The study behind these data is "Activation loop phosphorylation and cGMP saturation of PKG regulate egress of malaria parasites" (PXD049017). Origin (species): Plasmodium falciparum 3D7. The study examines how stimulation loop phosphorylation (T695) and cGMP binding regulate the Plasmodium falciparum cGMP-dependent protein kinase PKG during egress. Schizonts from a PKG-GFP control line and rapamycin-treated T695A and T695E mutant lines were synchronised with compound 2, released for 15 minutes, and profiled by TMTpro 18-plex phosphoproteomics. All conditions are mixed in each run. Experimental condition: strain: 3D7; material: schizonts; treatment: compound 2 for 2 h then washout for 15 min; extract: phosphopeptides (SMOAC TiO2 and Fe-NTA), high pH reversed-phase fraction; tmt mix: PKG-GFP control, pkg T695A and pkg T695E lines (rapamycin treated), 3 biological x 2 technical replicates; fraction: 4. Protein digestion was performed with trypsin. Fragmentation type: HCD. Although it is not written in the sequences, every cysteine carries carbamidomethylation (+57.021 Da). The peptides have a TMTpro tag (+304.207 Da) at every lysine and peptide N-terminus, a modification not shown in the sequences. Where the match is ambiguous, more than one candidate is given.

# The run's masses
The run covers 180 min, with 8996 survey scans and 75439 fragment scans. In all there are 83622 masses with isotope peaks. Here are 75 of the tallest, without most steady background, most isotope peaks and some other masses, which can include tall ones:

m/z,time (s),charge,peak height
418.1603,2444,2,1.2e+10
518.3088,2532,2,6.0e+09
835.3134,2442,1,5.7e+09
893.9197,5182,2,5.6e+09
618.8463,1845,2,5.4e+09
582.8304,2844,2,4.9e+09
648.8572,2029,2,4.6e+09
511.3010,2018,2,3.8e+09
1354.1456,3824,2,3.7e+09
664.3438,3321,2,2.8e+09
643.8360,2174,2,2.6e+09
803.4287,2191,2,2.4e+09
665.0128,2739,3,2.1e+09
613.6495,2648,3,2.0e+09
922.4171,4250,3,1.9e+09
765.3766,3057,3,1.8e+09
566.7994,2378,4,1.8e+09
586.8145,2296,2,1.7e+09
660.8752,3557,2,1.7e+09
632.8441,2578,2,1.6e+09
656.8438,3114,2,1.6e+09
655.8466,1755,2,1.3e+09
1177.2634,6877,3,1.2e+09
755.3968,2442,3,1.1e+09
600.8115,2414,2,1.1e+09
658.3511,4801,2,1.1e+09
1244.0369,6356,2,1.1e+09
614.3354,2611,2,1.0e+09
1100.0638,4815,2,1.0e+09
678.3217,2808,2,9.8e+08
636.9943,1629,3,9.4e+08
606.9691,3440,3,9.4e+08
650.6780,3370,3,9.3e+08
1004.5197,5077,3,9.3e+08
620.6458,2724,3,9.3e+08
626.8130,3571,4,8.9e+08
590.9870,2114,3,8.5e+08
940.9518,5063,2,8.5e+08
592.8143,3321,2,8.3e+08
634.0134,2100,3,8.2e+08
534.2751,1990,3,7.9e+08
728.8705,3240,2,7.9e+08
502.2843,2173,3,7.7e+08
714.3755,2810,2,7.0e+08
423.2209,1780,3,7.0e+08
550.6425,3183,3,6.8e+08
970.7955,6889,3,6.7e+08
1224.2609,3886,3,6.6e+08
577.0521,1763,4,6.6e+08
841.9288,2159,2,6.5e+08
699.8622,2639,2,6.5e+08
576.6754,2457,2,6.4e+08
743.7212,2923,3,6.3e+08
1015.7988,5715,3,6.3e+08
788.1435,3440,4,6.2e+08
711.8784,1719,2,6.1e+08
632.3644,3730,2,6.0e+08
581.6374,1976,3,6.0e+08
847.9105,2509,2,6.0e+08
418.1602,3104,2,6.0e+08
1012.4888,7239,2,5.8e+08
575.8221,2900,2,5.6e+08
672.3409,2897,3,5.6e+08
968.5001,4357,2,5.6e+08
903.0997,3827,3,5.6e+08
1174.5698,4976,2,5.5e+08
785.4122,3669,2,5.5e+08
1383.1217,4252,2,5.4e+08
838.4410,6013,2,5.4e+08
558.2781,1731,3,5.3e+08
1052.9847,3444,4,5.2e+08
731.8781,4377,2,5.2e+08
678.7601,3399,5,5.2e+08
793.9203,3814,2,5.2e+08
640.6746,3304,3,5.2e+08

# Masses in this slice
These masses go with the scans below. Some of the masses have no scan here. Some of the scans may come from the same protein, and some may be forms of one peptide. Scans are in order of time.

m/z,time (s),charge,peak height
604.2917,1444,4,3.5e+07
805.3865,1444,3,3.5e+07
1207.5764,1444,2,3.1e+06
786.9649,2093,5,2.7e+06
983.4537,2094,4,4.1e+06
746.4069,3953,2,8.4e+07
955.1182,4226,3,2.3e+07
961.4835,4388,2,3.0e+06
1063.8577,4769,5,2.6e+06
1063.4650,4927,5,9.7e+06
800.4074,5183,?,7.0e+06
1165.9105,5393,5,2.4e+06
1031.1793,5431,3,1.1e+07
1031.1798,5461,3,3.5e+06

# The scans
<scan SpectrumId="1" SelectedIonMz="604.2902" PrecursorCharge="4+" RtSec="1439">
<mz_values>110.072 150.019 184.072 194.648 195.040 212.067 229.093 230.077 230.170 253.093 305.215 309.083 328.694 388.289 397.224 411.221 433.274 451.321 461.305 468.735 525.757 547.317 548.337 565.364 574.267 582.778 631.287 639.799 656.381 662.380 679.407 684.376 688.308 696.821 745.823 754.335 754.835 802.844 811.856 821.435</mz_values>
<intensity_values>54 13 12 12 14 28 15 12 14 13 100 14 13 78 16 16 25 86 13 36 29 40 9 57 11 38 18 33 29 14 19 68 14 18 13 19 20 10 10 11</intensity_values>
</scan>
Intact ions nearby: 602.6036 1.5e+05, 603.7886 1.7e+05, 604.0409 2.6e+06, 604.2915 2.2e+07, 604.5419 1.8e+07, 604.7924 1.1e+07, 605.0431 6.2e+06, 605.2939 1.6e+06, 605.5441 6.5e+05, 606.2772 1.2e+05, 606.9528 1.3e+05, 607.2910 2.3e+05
Interpreted peaks: {"451.321": "y1 +K", "565.364": "y2 +N", "679.407": "y3 +N", "433.274": "b1 +Q", "547.317": "b2 +N", "684.376": "b3 +H", "821.435": "b4 +H", "411.221": "b4²⁺", "468.735": "b5²⁺ +D", "525.757": "b6²⁺ +N", "582.778": "b7²⁺ +N", "639.799": "b8²⁺ +N", "696.821": "b9²⁺ +N", "754.335": "b10²⁺ +D", "548.337": "y2-NH3", "662.380": "y3-NH3", "574.267": "b7-NH3²⁺", "631.287": "b8-NH3²⁺", "688.308": "b9-NH3²⁺", "745.823": "b10-NH3²⁺", "802.844": "b11-NH3²⁺", "656.381": "a3", "229.093": "int(NN)", "230.077": "int(DN)", "253.093": "int(HD)", "110.072": "immonium H", "305.215": "cleaved tag", "754.835": "b10²⁺ M+1"}
Call: QNHHDNNNNDNNNNK (confident, 99%)
From: Uncharacterized protein (PF3D7_1248700, Q8I4U7)

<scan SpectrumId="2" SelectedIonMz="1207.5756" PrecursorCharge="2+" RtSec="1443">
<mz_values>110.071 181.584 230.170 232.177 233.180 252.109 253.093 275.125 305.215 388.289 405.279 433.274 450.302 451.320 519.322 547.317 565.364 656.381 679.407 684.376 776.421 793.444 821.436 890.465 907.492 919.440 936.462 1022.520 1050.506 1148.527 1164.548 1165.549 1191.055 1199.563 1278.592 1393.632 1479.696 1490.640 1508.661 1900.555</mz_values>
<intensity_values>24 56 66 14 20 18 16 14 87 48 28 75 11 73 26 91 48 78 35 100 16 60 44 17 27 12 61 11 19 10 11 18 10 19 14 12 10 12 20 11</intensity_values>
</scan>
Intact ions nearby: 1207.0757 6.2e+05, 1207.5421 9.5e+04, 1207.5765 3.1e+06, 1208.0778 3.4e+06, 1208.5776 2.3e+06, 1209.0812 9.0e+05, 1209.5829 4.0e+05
Same neutral mass as scan 1, at another charge and at about the same time. Recurring here: scan 1's b1, b2, b3, b4, y1, y2 and y3.
Interpreted peaks: {"451.320": "y1 +K", "565.364": "y2 +N", "679.407": "y3 +N", "793.444": "y4 +N", "907.492": "y5 +N", "1022.520": "y6 +D", "433.274": "b1 +Q", "547.317": "b2 +N", "684.376": "b3 +H", "821.436": "b4 +H", "936.462": "b5 +D", "1050.506": "b6 +N", "1164.548": "b7 +N", "1278.592": "b8 +N", "776.421": "y4-NH3", "890.465": "y5-NH3", "919.440": "b5-NH3", "1490.640": "b10-NH3", "405.279": "a1", "519.322": "a2", "656.381": "a3", "252.109": "int(NH)", "253.093": "int(HD)", "275.125": "int(HH)", "110.071": "immonium H", "305.215": "cleaved tag"}
Call: QNHHDNNNNDNNNNK (confident, 99%)
From: Uncharacterized protein (PF3D7_1248700, Q8I4U7)

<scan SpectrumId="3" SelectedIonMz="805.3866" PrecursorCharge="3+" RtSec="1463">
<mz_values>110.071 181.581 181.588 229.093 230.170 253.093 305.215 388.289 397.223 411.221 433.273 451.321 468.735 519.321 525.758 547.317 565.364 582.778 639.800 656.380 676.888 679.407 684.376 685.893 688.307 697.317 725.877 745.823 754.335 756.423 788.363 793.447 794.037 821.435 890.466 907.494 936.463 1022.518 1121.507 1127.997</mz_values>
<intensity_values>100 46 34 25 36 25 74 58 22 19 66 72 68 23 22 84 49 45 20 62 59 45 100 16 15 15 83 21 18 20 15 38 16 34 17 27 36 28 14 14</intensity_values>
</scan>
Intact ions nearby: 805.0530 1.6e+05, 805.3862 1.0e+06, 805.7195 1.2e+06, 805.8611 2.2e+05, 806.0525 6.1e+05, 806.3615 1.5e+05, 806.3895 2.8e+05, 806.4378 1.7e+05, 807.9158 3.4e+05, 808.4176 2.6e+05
The same neutral mass as scan 2, at another charge and at about the same time. Shared peaks include that scan's b4, b5, y1, y2, y3, y4, y5 and y6.
Interpreted peaks: {"451.321": "y1 +K", "565.364": "y2 +N", "679.407": "y3 +N", "793.447": "y4 +N", "907.494": "y5 +N", "1022.518": "y6 +D", "433.273": "b1 +Q", "547.317": "b2 +N", "684.376": "b3 +H", "821.435": "b4 +H", "411.221": "b4²⁺", "936.463": "b5 +D", "468.735": "b5²⁺", "525.758": "b6²⁺ +N", "582.778": "b7²⁺ +N", "639.800": "b8²⁺ +N", "754.335": "b10²⁺ +ND", "890.466": "y5-NH3", "788.363": "y11-H2O²⁺", "688.307": "b9-NH3²⁺", "745.823": "b10-NH3²⁺", "519.321": "a2", "656.380": "a3", "229.093": "int(NN)", "253.093": "int(HD)", "110.071": "immonium H", "305.215": "cleaved tag"}
Call: QNHHDNNNNDNNNNK (confident, 99%)
From: Uncharacterized protein (PF3D7_1248700, Q8I4U7)

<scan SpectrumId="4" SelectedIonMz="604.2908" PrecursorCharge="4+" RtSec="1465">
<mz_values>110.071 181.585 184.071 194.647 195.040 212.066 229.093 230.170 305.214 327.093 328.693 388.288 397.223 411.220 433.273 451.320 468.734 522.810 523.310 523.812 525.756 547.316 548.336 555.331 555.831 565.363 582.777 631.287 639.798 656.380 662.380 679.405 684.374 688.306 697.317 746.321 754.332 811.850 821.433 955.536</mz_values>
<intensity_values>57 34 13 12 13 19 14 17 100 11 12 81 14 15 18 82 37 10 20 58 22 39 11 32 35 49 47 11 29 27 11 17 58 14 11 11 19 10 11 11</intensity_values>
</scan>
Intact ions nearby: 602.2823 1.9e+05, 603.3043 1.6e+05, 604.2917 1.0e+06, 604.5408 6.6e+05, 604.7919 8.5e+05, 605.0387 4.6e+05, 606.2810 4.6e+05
Same precursor as scan 1 and at about the same time. Recurring here: that scan's b5²⁺, b6²⁺, b7²⁺, b8²⁺, b10²⁺, y1, y2 and y3.
Interpreted peaks: {"451.320": "y1 +K", "565.363": "y2 +N", "679.405": "y3 +N", "433.273": "b1 +Q", "547.316": "b2 +N", "684.374": "b3 +H", "821.433": "b4 +H", "411.220": "b4²⁺", "468.734": "b5²⁺ +D", "525.756": "b6²⁺ +N", "582.777": "b7²⁺ +N", "639.798": "b8²⁺ +N", "754.332": "b10²⁺ +ND", "548.336": "y2-NH3", "662.380": "y3-NH3", "631.287": "b8-NH3²⁺", "688.306": "b9-NH3²⁺", "656.380": "a3", "229.093": "int(NN)", "110.071": "immonium H", "305.214": "cleaved tag"}
Call: QNHHDNNNNDNNNNK (confident, 99%)
From: Uncharacterized protein (PF3D7_1248700, Q8I4U7)

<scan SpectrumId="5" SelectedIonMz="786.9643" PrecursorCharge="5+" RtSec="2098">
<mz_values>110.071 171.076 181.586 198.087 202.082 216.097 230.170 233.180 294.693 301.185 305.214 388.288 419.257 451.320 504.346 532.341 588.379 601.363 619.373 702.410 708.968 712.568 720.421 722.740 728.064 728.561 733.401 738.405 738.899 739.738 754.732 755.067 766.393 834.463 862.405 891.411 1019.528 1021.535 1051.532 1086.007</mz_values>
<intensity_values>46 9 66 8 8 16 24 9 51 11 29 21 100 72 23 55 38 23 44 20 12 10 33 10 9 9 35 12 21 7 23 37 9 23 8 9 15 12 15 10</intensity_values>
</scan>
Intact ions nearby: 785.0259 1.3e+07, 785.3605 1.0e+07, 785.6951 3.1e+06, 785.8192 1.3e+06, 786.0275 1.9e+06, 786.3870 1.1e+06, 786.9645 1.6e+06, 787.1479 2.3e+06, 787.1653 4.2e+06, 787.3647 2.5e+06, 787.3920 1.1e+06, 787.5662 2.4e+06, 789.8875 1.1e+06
Interpreted peaks: {"451.320": "y1 +K", "588.379": "y2 +H", "294.693": "y2²⁺", "419.257": "b1 +N", "532.341": "b2 +I", "619.373": "b3 +S", "720.421": "b4 +T", "834.463": "b5 +N", "601.363": "b3-H2O", "702.410": "b4-H2O", "504.346": "a2", "198.087": "int(TN-H2O)", "202.082": "int(SN)", "216.097": "int(TN)", "110.071": "immonium H", "305.214": "cleaved tag"}
Call: NISTNTNNS[Phospho]SNVNHQQNCDRTDDDTLHK (unlikely, 20%) or NISTNT[Phospho]NNSSNVNHQQNCDRTDDDTLHK (unlikely, 20%) or NISTNTNNSS[Phospho]NVNHQQNCDRTDDDTLHK (unlikely, 20%) or NISTNTNNSSNVNHQQNCDRT[Phospho]DDDTLHK (unlikely, 15%)
Localization is not certain.
From: Autophagy protein 5 (PF3D7_1430400, Q8ILG0), if the peptide is right

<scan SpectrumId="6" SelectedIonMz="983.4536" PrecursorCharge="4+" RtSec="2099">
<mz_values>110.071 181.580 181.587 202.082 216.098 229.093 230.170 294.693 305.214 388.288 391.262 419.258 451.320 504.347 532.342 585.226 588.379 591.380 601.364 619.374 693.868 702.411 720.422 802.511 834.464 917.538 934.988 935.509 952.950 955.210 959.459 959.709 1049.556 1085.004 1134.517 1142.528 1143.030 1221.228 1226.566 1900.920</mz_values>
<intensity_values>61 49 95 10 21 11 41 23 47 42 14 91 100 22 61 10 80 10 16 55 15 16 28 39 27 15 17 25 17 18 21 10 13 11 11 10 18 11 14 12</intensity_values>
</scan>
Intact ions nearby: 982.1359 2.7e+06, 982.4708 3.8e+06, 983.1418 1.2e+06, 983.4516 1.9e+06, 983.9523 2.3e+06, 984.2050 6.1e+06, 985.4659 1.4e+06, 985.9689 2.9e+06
Interpreted peaks: {"451.320": "y1 +K", "588.379": "y2 +H", "294.693": "y2²⁺", "802.511": "y4 +TL", "917.538": "y5 +D", "419.258": "b1 +N", "532.342": "b2 +I", "619.374": "b3 +S", "720.422": "b4 +T", "834.464": "b5 +N", "935.509": "b6 +T", "1049.556": "b7 +N", "693.868": "y9-H3PO4²⁺", "1085.004": "y15-H3PO4²⁺", "601.364": "b3-H2O", "702.411": "b4-H2O", "391.262": "a1", "504.347": "a2", "591.380": "a3", "202.082": "int(NS)", "216.098": "int(TN)", "229.093": "int(NN)", "110.071": "immonium H", "305.214": "cleaved tag"}
Call: NISTNTNNSSNVNHQQNCDRT[Phospho]DDDTLHK (likely, 80%)
From: Autophagy protein 5 (PF3D7_1430400, Q8ILG0), if the peptide is right

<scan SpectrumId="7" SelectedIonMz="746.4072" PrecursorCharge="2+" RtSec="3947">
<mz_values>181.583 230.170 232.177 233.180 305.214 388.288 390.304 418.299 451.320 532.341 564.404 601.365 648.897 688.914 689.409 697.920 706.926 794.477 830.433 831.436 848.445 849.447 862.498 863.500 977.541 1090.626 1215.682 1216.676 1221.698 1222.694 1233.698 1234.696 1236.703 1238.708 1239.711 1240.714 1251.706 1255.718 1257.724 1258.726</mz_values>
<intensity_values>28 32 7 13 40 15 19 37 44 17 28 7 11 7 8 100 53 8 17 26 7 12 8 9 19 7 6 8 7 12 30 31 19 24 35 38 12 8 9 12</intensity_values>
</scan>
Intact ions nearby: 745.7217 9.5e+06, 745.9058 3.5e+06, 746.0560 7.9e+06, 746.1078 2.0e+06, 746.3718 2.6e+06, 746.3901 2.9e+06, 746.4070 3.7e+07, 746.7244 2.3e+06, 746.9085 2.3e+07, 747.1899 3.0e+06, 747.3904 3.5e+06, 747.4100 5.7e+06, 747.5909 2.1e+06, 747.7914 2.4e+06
Interpreted peaks: {"451.320": "y1 +K", "564.404": "y2 +I", "418.299": "b1 +L", "532.341": "b2 +N", "862.498": "y5-H3PO4", "601.365": "b3-H3PO4", "830.433": "b5-H3PO4", "390.304": "a1", "305.214": "cleaved tag", "863.500": "y5-H3PO4 M+1"}
Call: LNS[Phospho]NDIK (confident, 99%)
From: Uncharacterized protein (PF3D7_0706300, C0H4L4)

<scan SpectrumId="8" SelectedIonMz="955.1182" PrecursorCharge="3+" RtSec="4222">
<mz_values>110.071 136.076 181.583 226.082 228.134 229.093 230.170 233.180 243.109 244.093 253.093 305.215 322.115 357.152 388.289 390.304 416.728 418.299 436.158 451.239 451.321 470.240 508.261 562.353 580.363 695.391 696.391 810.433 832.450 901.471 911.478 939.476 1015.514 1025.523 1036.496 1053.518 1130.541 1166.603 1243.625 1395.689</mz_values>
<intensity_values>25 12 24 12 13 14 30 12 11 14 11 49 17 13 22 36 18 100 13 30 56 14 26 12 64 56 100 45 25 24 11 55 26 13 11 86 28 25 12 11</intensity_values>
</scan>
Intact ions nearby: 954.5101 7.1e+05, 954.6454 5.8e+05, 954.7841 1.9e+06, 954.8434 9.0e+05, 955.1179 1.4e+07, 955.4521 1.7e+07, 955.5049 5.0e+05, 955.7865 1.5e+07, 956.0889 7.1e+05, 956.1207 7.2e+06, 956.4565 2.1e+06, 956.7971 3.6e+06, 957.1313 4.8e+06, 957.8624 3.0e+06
Interpreted peaks: {"451.321": "y1 +K", "580.363": "y2 +E", "695.391": "y3 +D", "832.450": "y4 +H", "416.728": "y4²⁺", "418.299": "b1 +L", "696.391": "b3 +YD", "810.433": "b4 +N", "939.476": "b5 +E", "1053.518": "b6 +N", "1166.603": "b7 +I", "562.353": "y2-H2O", "901.471": "y5-H3PO4", "451.239": "y5-H3PO4²⁺", "1015.514": "y6-H3PO4", "508.261": "y6-H3PO4²⁺", "1130.541": "y7-H3PO4", "1243.625": "y8-H3PO4", "1036.496": "b6-NH3", "390.304": "a1", "911.478": "a5", "1025.523": "a6", "226.082": "int(NE-H2O)", "228.134": "int(NI)", "229.093": "int(NN)", "243.109": "int(NQ)", "244.093": "int(NE)", "253.093": "int(HD)", "357.152": "int(NNQ)", "470.240": "int(INNQ)", "110.071": "immonium H", "136.076": "immonium Y", "305.215": "cleaved tag"}
Call: LYDNENINNQIDNS[Phospho]HDEK (confident, 99%)
From: Clu domain-containing protein (PF3D7_1313600, Q8IEH7)

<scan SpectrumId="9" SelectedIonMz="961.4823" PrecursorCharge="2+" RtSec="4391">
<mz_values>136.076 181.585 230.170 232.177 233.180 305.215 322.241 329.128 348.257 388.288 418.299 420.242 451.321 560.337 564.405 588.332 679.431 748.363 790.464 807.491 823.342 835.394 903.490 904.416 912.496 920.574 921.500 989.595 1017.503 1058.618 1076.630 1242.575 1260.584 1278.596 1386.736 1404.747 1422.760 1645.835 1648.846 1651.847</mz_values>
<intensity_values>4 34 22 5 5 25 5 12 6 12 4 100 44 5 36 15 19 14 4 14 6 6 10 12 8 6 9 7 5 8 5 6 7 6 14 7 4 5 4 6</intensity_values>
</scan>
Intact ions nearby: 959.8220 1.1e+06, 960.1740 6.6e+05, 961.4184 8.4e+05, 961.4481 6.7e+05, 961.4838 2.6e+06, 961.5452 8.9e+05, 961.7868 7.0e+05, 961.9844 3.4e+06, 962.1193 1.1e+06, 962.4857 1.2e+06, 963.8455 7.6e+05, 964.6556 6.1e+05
Interpreted peaks: {"451.321": "y1 +K", "564.405": "y2 +I", "679.431": "y3 +D", "807.491": "y4 +Q", "920.574": "y5 +I", "420.242": "b1 +D", "588.332": "b3 +PA", "748.363": "b4 +C", "835.394": "b5 +S", "790.464": "y4-NH3", "989.595": "y6-H3PO4", "1076.630": "y7-H3PO4", "1404.747": "y10-H3PO4", "904.416": "b6-H3PO4", "1017.503": "b7-H3PO4", "1260.584": "b9-H3PO4", "560.337": "a3", "912.496": "p-H3PO4²⁺", "329.128": "int(PAC)", "305.215": "cleaved tag"}
Call: DPACSS[Phospho]IQDIK (confident, 99%)
From: Uncharacterized protein (PF3D7_0703000, Q8IC40)

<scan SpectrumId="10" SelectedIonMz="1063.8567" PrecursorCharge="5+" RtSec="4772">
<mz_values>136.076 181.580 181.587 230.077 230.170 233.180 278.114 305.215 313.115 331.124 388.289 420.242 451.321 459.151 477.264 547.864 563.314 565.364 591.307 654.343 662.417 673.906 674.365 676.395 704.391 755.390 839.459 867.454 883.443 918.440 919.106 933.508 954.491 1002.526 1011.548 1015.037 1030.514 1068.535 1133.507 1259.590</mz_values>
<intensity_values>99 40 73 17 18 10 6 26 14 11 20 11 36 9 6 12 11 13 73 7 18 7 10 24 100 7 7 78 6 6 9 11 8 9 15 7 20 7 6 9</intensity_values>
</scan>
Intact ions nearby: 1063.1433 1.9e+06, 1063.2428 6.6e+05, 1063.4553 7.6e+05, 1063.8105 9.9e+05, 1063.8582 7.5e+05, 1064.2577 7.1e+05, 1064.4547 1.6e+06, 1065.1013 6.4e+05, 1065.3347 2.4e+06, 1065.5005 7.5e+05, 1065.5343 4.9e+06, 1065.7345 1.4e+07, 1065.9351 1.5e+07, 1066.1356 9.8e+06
Interpreted peaks: {"451.321": "y1 +K", "565.364": "y2 +N", "662.417": "y3 +P", "547.864": "y4²⁺ +K", "673.906": "y6²⁺ +HD", "420.242": "b1 +D", "477.264": "b2 +G", "591.307": "b3 +N", "704.391": "b4 +I", "867.454": "b5 +Y", "1030.514": "b6 +Y", "1259.590": "b8 +ND", "563.314": "a3", "676.395": "a4", "839.459": "a5", "1002.526": "a6", "230.077": "int(ND)", "278.114": "int(YN)", "313.115": "int(NDT-H2O)", "331.124": "int(NDT)", "136.076": "immonium Y", "305.215": "cleaved tag"}
Call: DGNIYYNDTINDS[Phospho]SNDDYGEDEADDGYNS[Phospho]RDHDKPNK selected as M+2 (unlikely, 15%) or DGNIYYNDTINDSS[Phospho]NDDYGEDEADDGYNS[Phospho]RDHDKPNK selected as M+2 (unlikely, 15%) or DGNIYYNDTINDS[Phospho]S[Phospho]NDDYGEDEADDGYNSRDHDKPNK selected as M+2 (unlikely, 10%) or DGNIYYNDT[Phospho]INDSSNDDYGEDEADDGYNS[Phospho]RDHDKPNK selected as M+2 (unlikely, 5%)
Localization is not certain.
From: Nucleoporin NUP221, putative (PF3D7_0905100, Q8I398), if the peptide is right

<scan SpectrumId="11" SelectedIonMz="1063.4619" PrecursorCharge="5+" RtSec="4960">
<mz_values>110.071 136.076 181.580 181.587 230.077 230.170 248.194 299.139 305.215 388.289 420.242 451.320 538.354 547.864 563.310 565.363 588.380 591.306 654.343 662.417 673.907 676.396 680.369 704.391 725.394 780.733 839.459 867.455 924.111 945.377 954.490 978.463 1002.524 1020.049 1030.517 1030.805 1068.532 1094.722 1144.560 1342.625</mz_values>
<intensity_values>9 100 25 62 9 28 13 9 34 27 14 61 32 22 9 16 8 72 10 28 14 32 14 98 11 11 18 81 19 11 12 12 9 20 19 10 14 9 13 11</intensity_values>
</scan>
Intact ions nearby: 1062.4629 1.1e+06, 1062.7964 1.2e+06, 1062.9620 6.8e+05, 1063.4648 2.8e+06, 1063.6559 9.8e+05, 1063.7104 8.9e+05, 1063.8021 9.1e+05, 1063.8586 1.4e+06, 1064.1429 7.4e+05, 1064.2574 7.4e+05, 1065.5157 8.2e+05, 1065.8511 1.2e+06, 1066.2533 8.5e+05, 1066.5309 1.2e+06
Interpreted peaks: {"451.320": "y1 +K", "565.363": "y2 +N", "662.417": "y3 +P", "1094.722": "y4 +K", "547.864": "y4²⁺", "673.907": "y6²⁺ +HD", "1020.049": "y12²⁺", "680.369": "y12³⁺", "780.733": "y15³⁺ +ADD", "924.111": "y19³⁺", "978.463": "y20³⁺ +Y", "420.242": "b1 +D", "591.306": "b3 +GN", "704.391": "b4 +I", "867.455": "b5 +Y", "1030.517": "b6 +Y", "1144.560": "b7 +N", "1342.625": "b9-H3PO4", "563.310": "a3", "676.396": "a4", "839.459": "a5", "1002.524": "a6", "230.077": "int(ND)", "110.071": "immonium H", "136.076": "immonium Y", "305.215": "cleaved tag"}
Call: DGNIYYNDT[Phospho]INDS[Phospho]SNDDYGEDEADDGYNSRDHDKPNK (unlikely, 20%) or DGNIYYNDT[Phospho]INDSS[Phospho]NDDYGEDEADDGYNSRDHDKPNK (unlikely, 20%) or DGNIYYNDTINDS[Phospho]S[Phospho]NDDYGEDEADDGYNSRDHDKPNK (unlikely, 20%) or DGNIYYNDT[Phospho]INDSSNDDY[Phospho]GEDEADDGYNSRDHDKPNK (unlikely, 10%)
Localization is not certain.
From: Nucleoporin NUP221, putative (PF3D7_0905100, Q8I398), if the peptide is right

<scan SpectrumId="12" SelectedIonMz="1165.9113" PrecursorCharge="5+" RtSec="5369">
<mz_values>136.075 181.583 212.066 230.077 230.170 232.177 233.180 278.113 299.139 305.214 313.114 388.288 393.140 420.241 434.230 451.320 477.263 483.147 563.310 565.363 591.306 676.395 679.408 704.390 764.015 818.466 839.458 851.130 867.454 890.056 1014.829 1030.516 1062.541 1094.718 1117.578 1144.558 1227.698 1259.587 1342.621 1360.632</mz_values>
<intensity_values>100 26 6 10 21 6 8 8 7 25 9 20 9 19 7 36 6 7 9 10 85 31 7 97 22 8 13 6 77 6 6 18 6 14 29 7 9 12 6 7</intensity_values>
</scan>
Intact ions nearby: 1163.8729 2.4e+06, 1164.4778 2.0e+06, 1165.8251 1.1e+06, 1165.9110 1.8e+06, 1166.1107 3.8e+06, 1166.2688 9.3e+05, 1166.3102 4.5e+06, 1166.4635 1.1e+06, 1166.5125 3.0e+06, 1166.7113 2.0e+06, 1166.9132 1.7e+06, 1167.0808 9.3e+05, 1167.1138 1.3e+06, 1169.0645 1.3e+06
Interpreted peaks: {"451.320": "y1 +K", "1094.718": "y4 +PNK", "764.015": "y5²⁺ +K", "890.056": "y7²⁺ +HD", "851.130": "y13³⁺", "420.241": "b1 +D", "477.263": "b2 +G", "591.306": "b3 +N", "704.390": "b4 +I", "867.454": "b5 +Y", "1030.516": "b6 +Y", "1144.558": "b7 +N", "1259.587": "b8 +D", "1360.632": "b9 +T", "1342.621": "b9-H2O", "563.310": "a3", "676.395": "a4", "839.458": "a5", "230.077": "int(ND)", "278.113": "int(YN)", "393.140": "int(YND)", "136.075": "immonium Y", "305.214": "cleaved tag"}
Call: DGNIYYNDTINDS[Phospho]S[Phospho]NDDYGEDEADDGYNS[Phospho]RDHDKPNKK (unlikely, 20%) or DGNIYYNDTINDS[Phospho]SNDDYGEDEADDGY[Phospho]NS[Phospho]RDHDKPNKK (unlikely, 10%) or DGNIYYNDTINDSS[Phospho]NDDYGEDEADDGY[Phospho]NS[Phospho]RDHDKPNKK (unlikely, 10%) or DGNIYYNDTINDS[Phospho]SNDDY[Phospho]GEDEADDGYNS[Phospho]RDHDKPNKK (unlikely, 10%)
Localization is not certain.
From: Nucleoporin NUP221, putative (PF3D7_0905100, Q8I398), if the peptide is right

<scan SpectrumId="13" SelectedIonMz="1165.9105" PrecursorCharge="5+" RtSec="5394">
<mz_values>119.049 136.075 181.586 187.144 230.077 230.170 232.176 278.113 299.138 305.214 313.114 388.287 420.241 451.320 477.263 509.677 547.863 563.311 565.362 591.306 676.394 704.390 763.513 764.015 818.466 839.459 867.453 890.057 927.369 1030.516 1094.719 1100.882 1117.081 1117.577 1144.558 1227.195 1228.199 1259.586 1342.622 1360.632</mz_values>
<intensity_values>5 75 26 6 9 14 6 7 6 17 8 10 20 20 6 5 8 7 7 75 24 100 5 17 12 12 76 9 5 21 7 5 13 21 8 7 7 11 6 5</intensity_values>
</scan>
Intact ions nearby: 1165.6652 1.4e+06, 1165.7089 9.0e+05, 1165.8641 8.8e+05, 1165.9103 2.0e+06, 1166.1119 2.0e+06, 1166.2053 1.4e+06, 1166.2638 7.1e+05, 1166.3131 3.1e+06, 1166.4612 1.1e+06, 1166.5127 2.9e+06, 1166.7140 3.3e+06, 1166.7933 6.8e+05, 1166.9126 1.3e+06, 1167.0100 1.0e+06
Interpreted peaks: {"451.320": "y1 +K", "1094.719": "y4 +PNK", "547.863": "y4²⁺", "764.015": "y5²⁺ +K", "509.677": "y5³⁺", "890.057": "y7²⁺ +HD", "420.241": "b1 +D", "477.263": "b2 +G", "591.306": "b3 +N", "704.390": "b4 +I", "867.453": "b5 +Y", "1030.516": "b6 +Y", "1144.558": "b7 +N", "1259.586": "b8 +D", "1360.632": "b9 +T", "1227.195": "y13-H3PO4²⁺", "1342.622": "b9-H2O", "563.311": "a3", "676.394": "a4", "839.459": "a5", "230.077": "int(ND)", "278.113": "int(YN)", "136.075": "immonium Y", "305.214": "cleaved tag"}
Call: DGNIYYNDTINDS[Phospho]S[Phospho]NDDYGEDEADDGYNS[Phospho]RDHDKPNKK (possible, 40%) or DGNIYYNDTINDS[Phospho]SNDDY[Phospho]GEDEADDGYNS[Phospho]RDHDKPNKK (unlikely, 15%) or DGNIYYNDTINDSS[Phospho]NDDY[Phospho]GEDEADDGYNS[Phospho]RDHDKPNKK (unlikely, 15%)
Localization is not certain.
From: Nucleoporin NUP221, putative (PF3D7_0905100, Q8I398), if the peptide is right

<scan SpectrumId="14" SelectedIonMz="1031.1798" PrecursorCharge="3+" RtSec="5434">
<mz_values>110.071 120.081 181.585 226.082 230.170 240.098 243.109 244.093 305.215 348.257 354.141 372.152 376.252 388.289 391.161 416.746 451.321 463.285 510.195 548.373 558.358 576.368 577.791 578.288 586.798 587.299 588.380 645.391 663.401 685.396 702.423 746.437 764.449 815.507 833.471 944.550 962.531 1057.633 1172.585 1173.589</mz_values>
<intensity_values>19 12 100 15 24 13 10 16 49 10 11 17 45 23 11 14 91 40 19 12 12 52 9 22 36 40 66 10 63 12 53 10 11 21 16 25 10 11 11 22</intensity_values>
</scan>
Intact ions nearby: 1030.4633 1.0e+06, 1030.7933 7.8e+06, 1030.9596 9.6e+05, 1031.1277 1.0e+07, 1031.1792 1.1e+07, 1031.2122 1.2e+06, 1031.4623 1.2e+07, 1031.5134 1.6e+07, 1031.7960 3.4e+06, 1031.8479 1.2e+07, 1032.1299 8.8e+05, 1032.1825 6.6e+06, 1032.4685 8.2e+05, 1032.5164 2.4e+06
Interpreted peaks: {"451.321": "y1 +K", "588.380": "y2 +H", "702.423": "y3 +N", "815.507": "y4 +I", "944.550": "y5 +E", "1057.633": "y6 +I", "376.252": "b1 +A", "463.285": "b2 +S", "576.368": "b3 +L", "663.401": "b4 +S", "764.449": "b5 +T", "685.396": "y3-NH3", "558.358": "b3-H2O", "645.391": "b4-H2O", "746.437": "b5-H2O", "833.471": "b6-H3PO4", "348.257": "a1", "548.373": "a3", "226.082": "int(NE-H2O)", "243.109": "int(QN)", "244.093": "int(NE)", "354.141": "int(EQN-H2O)", "372.152": "int(EQN)", "391.161": "int(NEF)", "110.071": "immonium H", "120.081": "immonium F", "305.215": "cleaved tag"}
Call: ASLSTS[Phospho]QNDVEQNEFIEINHK (probable, 95%)
From: Uncharacterized protein (PF3D7_0706300, C0H4L4)

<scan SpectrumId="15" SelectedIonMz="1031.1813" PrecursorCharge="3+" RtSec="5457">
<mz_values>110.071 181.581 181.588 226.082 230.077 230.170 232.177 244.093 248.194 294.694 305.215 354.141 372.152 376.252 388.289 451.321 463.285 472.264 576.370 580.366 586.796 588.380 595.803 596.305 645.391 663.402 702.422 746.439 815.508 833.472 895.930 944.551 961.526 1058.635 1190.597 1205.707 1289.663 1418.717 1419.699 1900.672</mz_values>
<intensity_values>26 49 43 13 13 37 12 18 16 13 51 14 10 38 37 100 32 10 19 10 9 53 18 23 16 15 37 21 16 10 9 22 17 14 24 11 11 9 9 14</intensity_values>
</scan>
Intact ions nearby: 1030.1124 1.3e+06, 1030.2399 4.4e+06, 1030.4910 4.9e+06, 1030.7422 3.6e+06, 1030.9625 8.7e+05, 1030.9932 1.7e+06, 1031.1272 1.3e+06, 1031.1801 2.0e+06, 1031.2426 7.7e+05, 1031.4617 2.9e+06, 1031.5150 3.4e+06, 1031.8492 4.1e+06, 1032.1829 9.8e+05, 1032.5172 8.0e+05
The same precursor as scan 14 and at about the same time. Shared peaks include that scan's b2, b3, b4, y1, y2, y3, y4 and y5.
Interpreted peaks: {"451.321": "y1 +K", "588.380": "y2 +H", "294.694": "y2²⁺", "702.422": "y3 +N", "815.508": "y4 +I", "944.551": "y5 +E", "376.252": "b1 +A", "463.285": "b2 +S", "576.370": "b3 +L", "663.402": "b4 +S", "645.391": "b4-H2O", "746.439": "b5-H2O", "833.472": "b6-H3PO4", "961.526": "b7-H3PO4", "1190.597": "b9-H3PO4", "1289.663": "b10-H3PO4", "1418.717": "b11-H3PO4", "226.082": "int(NE-H2O)", "230.077": "int(ND)", "244.093": "int(NE)", "354.141": "int(EQN-H2O)", "372.152": "int(EQN)", "110.071": "immonium H", "305.215": "cleaved tag"}
Call: ASLSTS[Phospho]QNDVEQNEFIEINHK (likely, 65%) or ASLST[Phospho]SQNDVEQNEFIEINHK (unlikely, 30%)
Localization is not certain.
From: Uncharacterized protein (PF3D7_0706300, C0H4L4)

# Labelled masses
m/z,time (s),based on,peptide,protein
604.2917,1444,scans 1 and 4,QNHHDNNNNDNNNNK,Uncharacterized protein (Q8I4U7)
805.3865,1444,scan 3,QNHHDNNNNDNNNNK,Uncharacterized protein (Q8I4U7)
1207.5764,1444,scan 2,QNHHDNNNNDNNNNK,Uncharacterized protein (Q8I4U7)
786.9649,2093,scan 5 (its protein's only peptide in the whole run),NISTNTNNS[Phospho]SNVNHQQNCDRTDDDTLHK (only a guess),"Autophagy protein 5 (Q8ILG0), if the peptide is right (rests on one peptide)"
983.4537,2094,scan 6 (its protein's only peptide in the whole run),NISTNTNNSSNVNHQQNCDRT[Phospho]DDDTLHK (uncertain),"Autophagy protein 5 (Q8ILG0), if the peptide is right (rests on one peptide)"
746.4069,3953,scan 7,LNS[Phospho]NDIK,Uncharacterized protein (C0H4L4)
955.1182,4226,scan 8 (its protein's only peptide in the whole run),LYDNENINNQIDNS[Phospho]HDEK,Clu domain-containing protein (Q8IEH7) (rests on one peptide)
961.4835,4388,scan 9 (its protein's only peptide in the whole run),DPACSS[Phospho]IQDIK,Uncharacterized protein (Q8IC40) (rests on one peptide)
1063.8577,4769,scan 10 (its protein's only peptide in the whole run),DGNIYYNDTINDS[Phospho]SNDDYGEDEADDGYNS[Phospho]RDHDKPNK selected as M+2 (only a guess),"Nucleoporin NUP221, putative (Q8I398), if the peptide is right (rests on one peptide)"
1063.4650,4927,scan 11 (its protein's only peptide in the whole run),DGNIYYNDT[Phospho]INDS[Phospho]SNDDYGEDEADDGYNSRDHDKPNK (only a guess),"Nucleoporin NUP221, putative (Q8I398), if the peptide is right (rests on one peptide)"
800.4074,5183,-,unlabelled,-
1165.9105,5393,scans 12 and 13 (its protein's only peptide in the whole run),DGNIYYNDTINDS[Phospho]S[Phospho]NDDYGEDEADDGYNS[Phospho]RDHDKPNKK (only a guess),"Nucleoporin NUP221, putative (Q8I398), if the peptide is right (rests on one peptide)"
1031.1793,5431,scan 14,ASLSTS[Phospho]QNDVEQNEFIEINHK,Uncharacterized protein (C0H4L4)
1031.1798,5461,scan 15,ASLSTS[Phospho]QNDVEQNEFIEINHK (site uncertain),Uncharacterized protein (C0H4L4)

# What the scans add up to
- Scans 7, 14 and 15: 2 peptides of Uncharacterized protein (PF3D7_0706300, C0H4L4). These scans cover residues 13-19 and 39-59 of its 118 residues.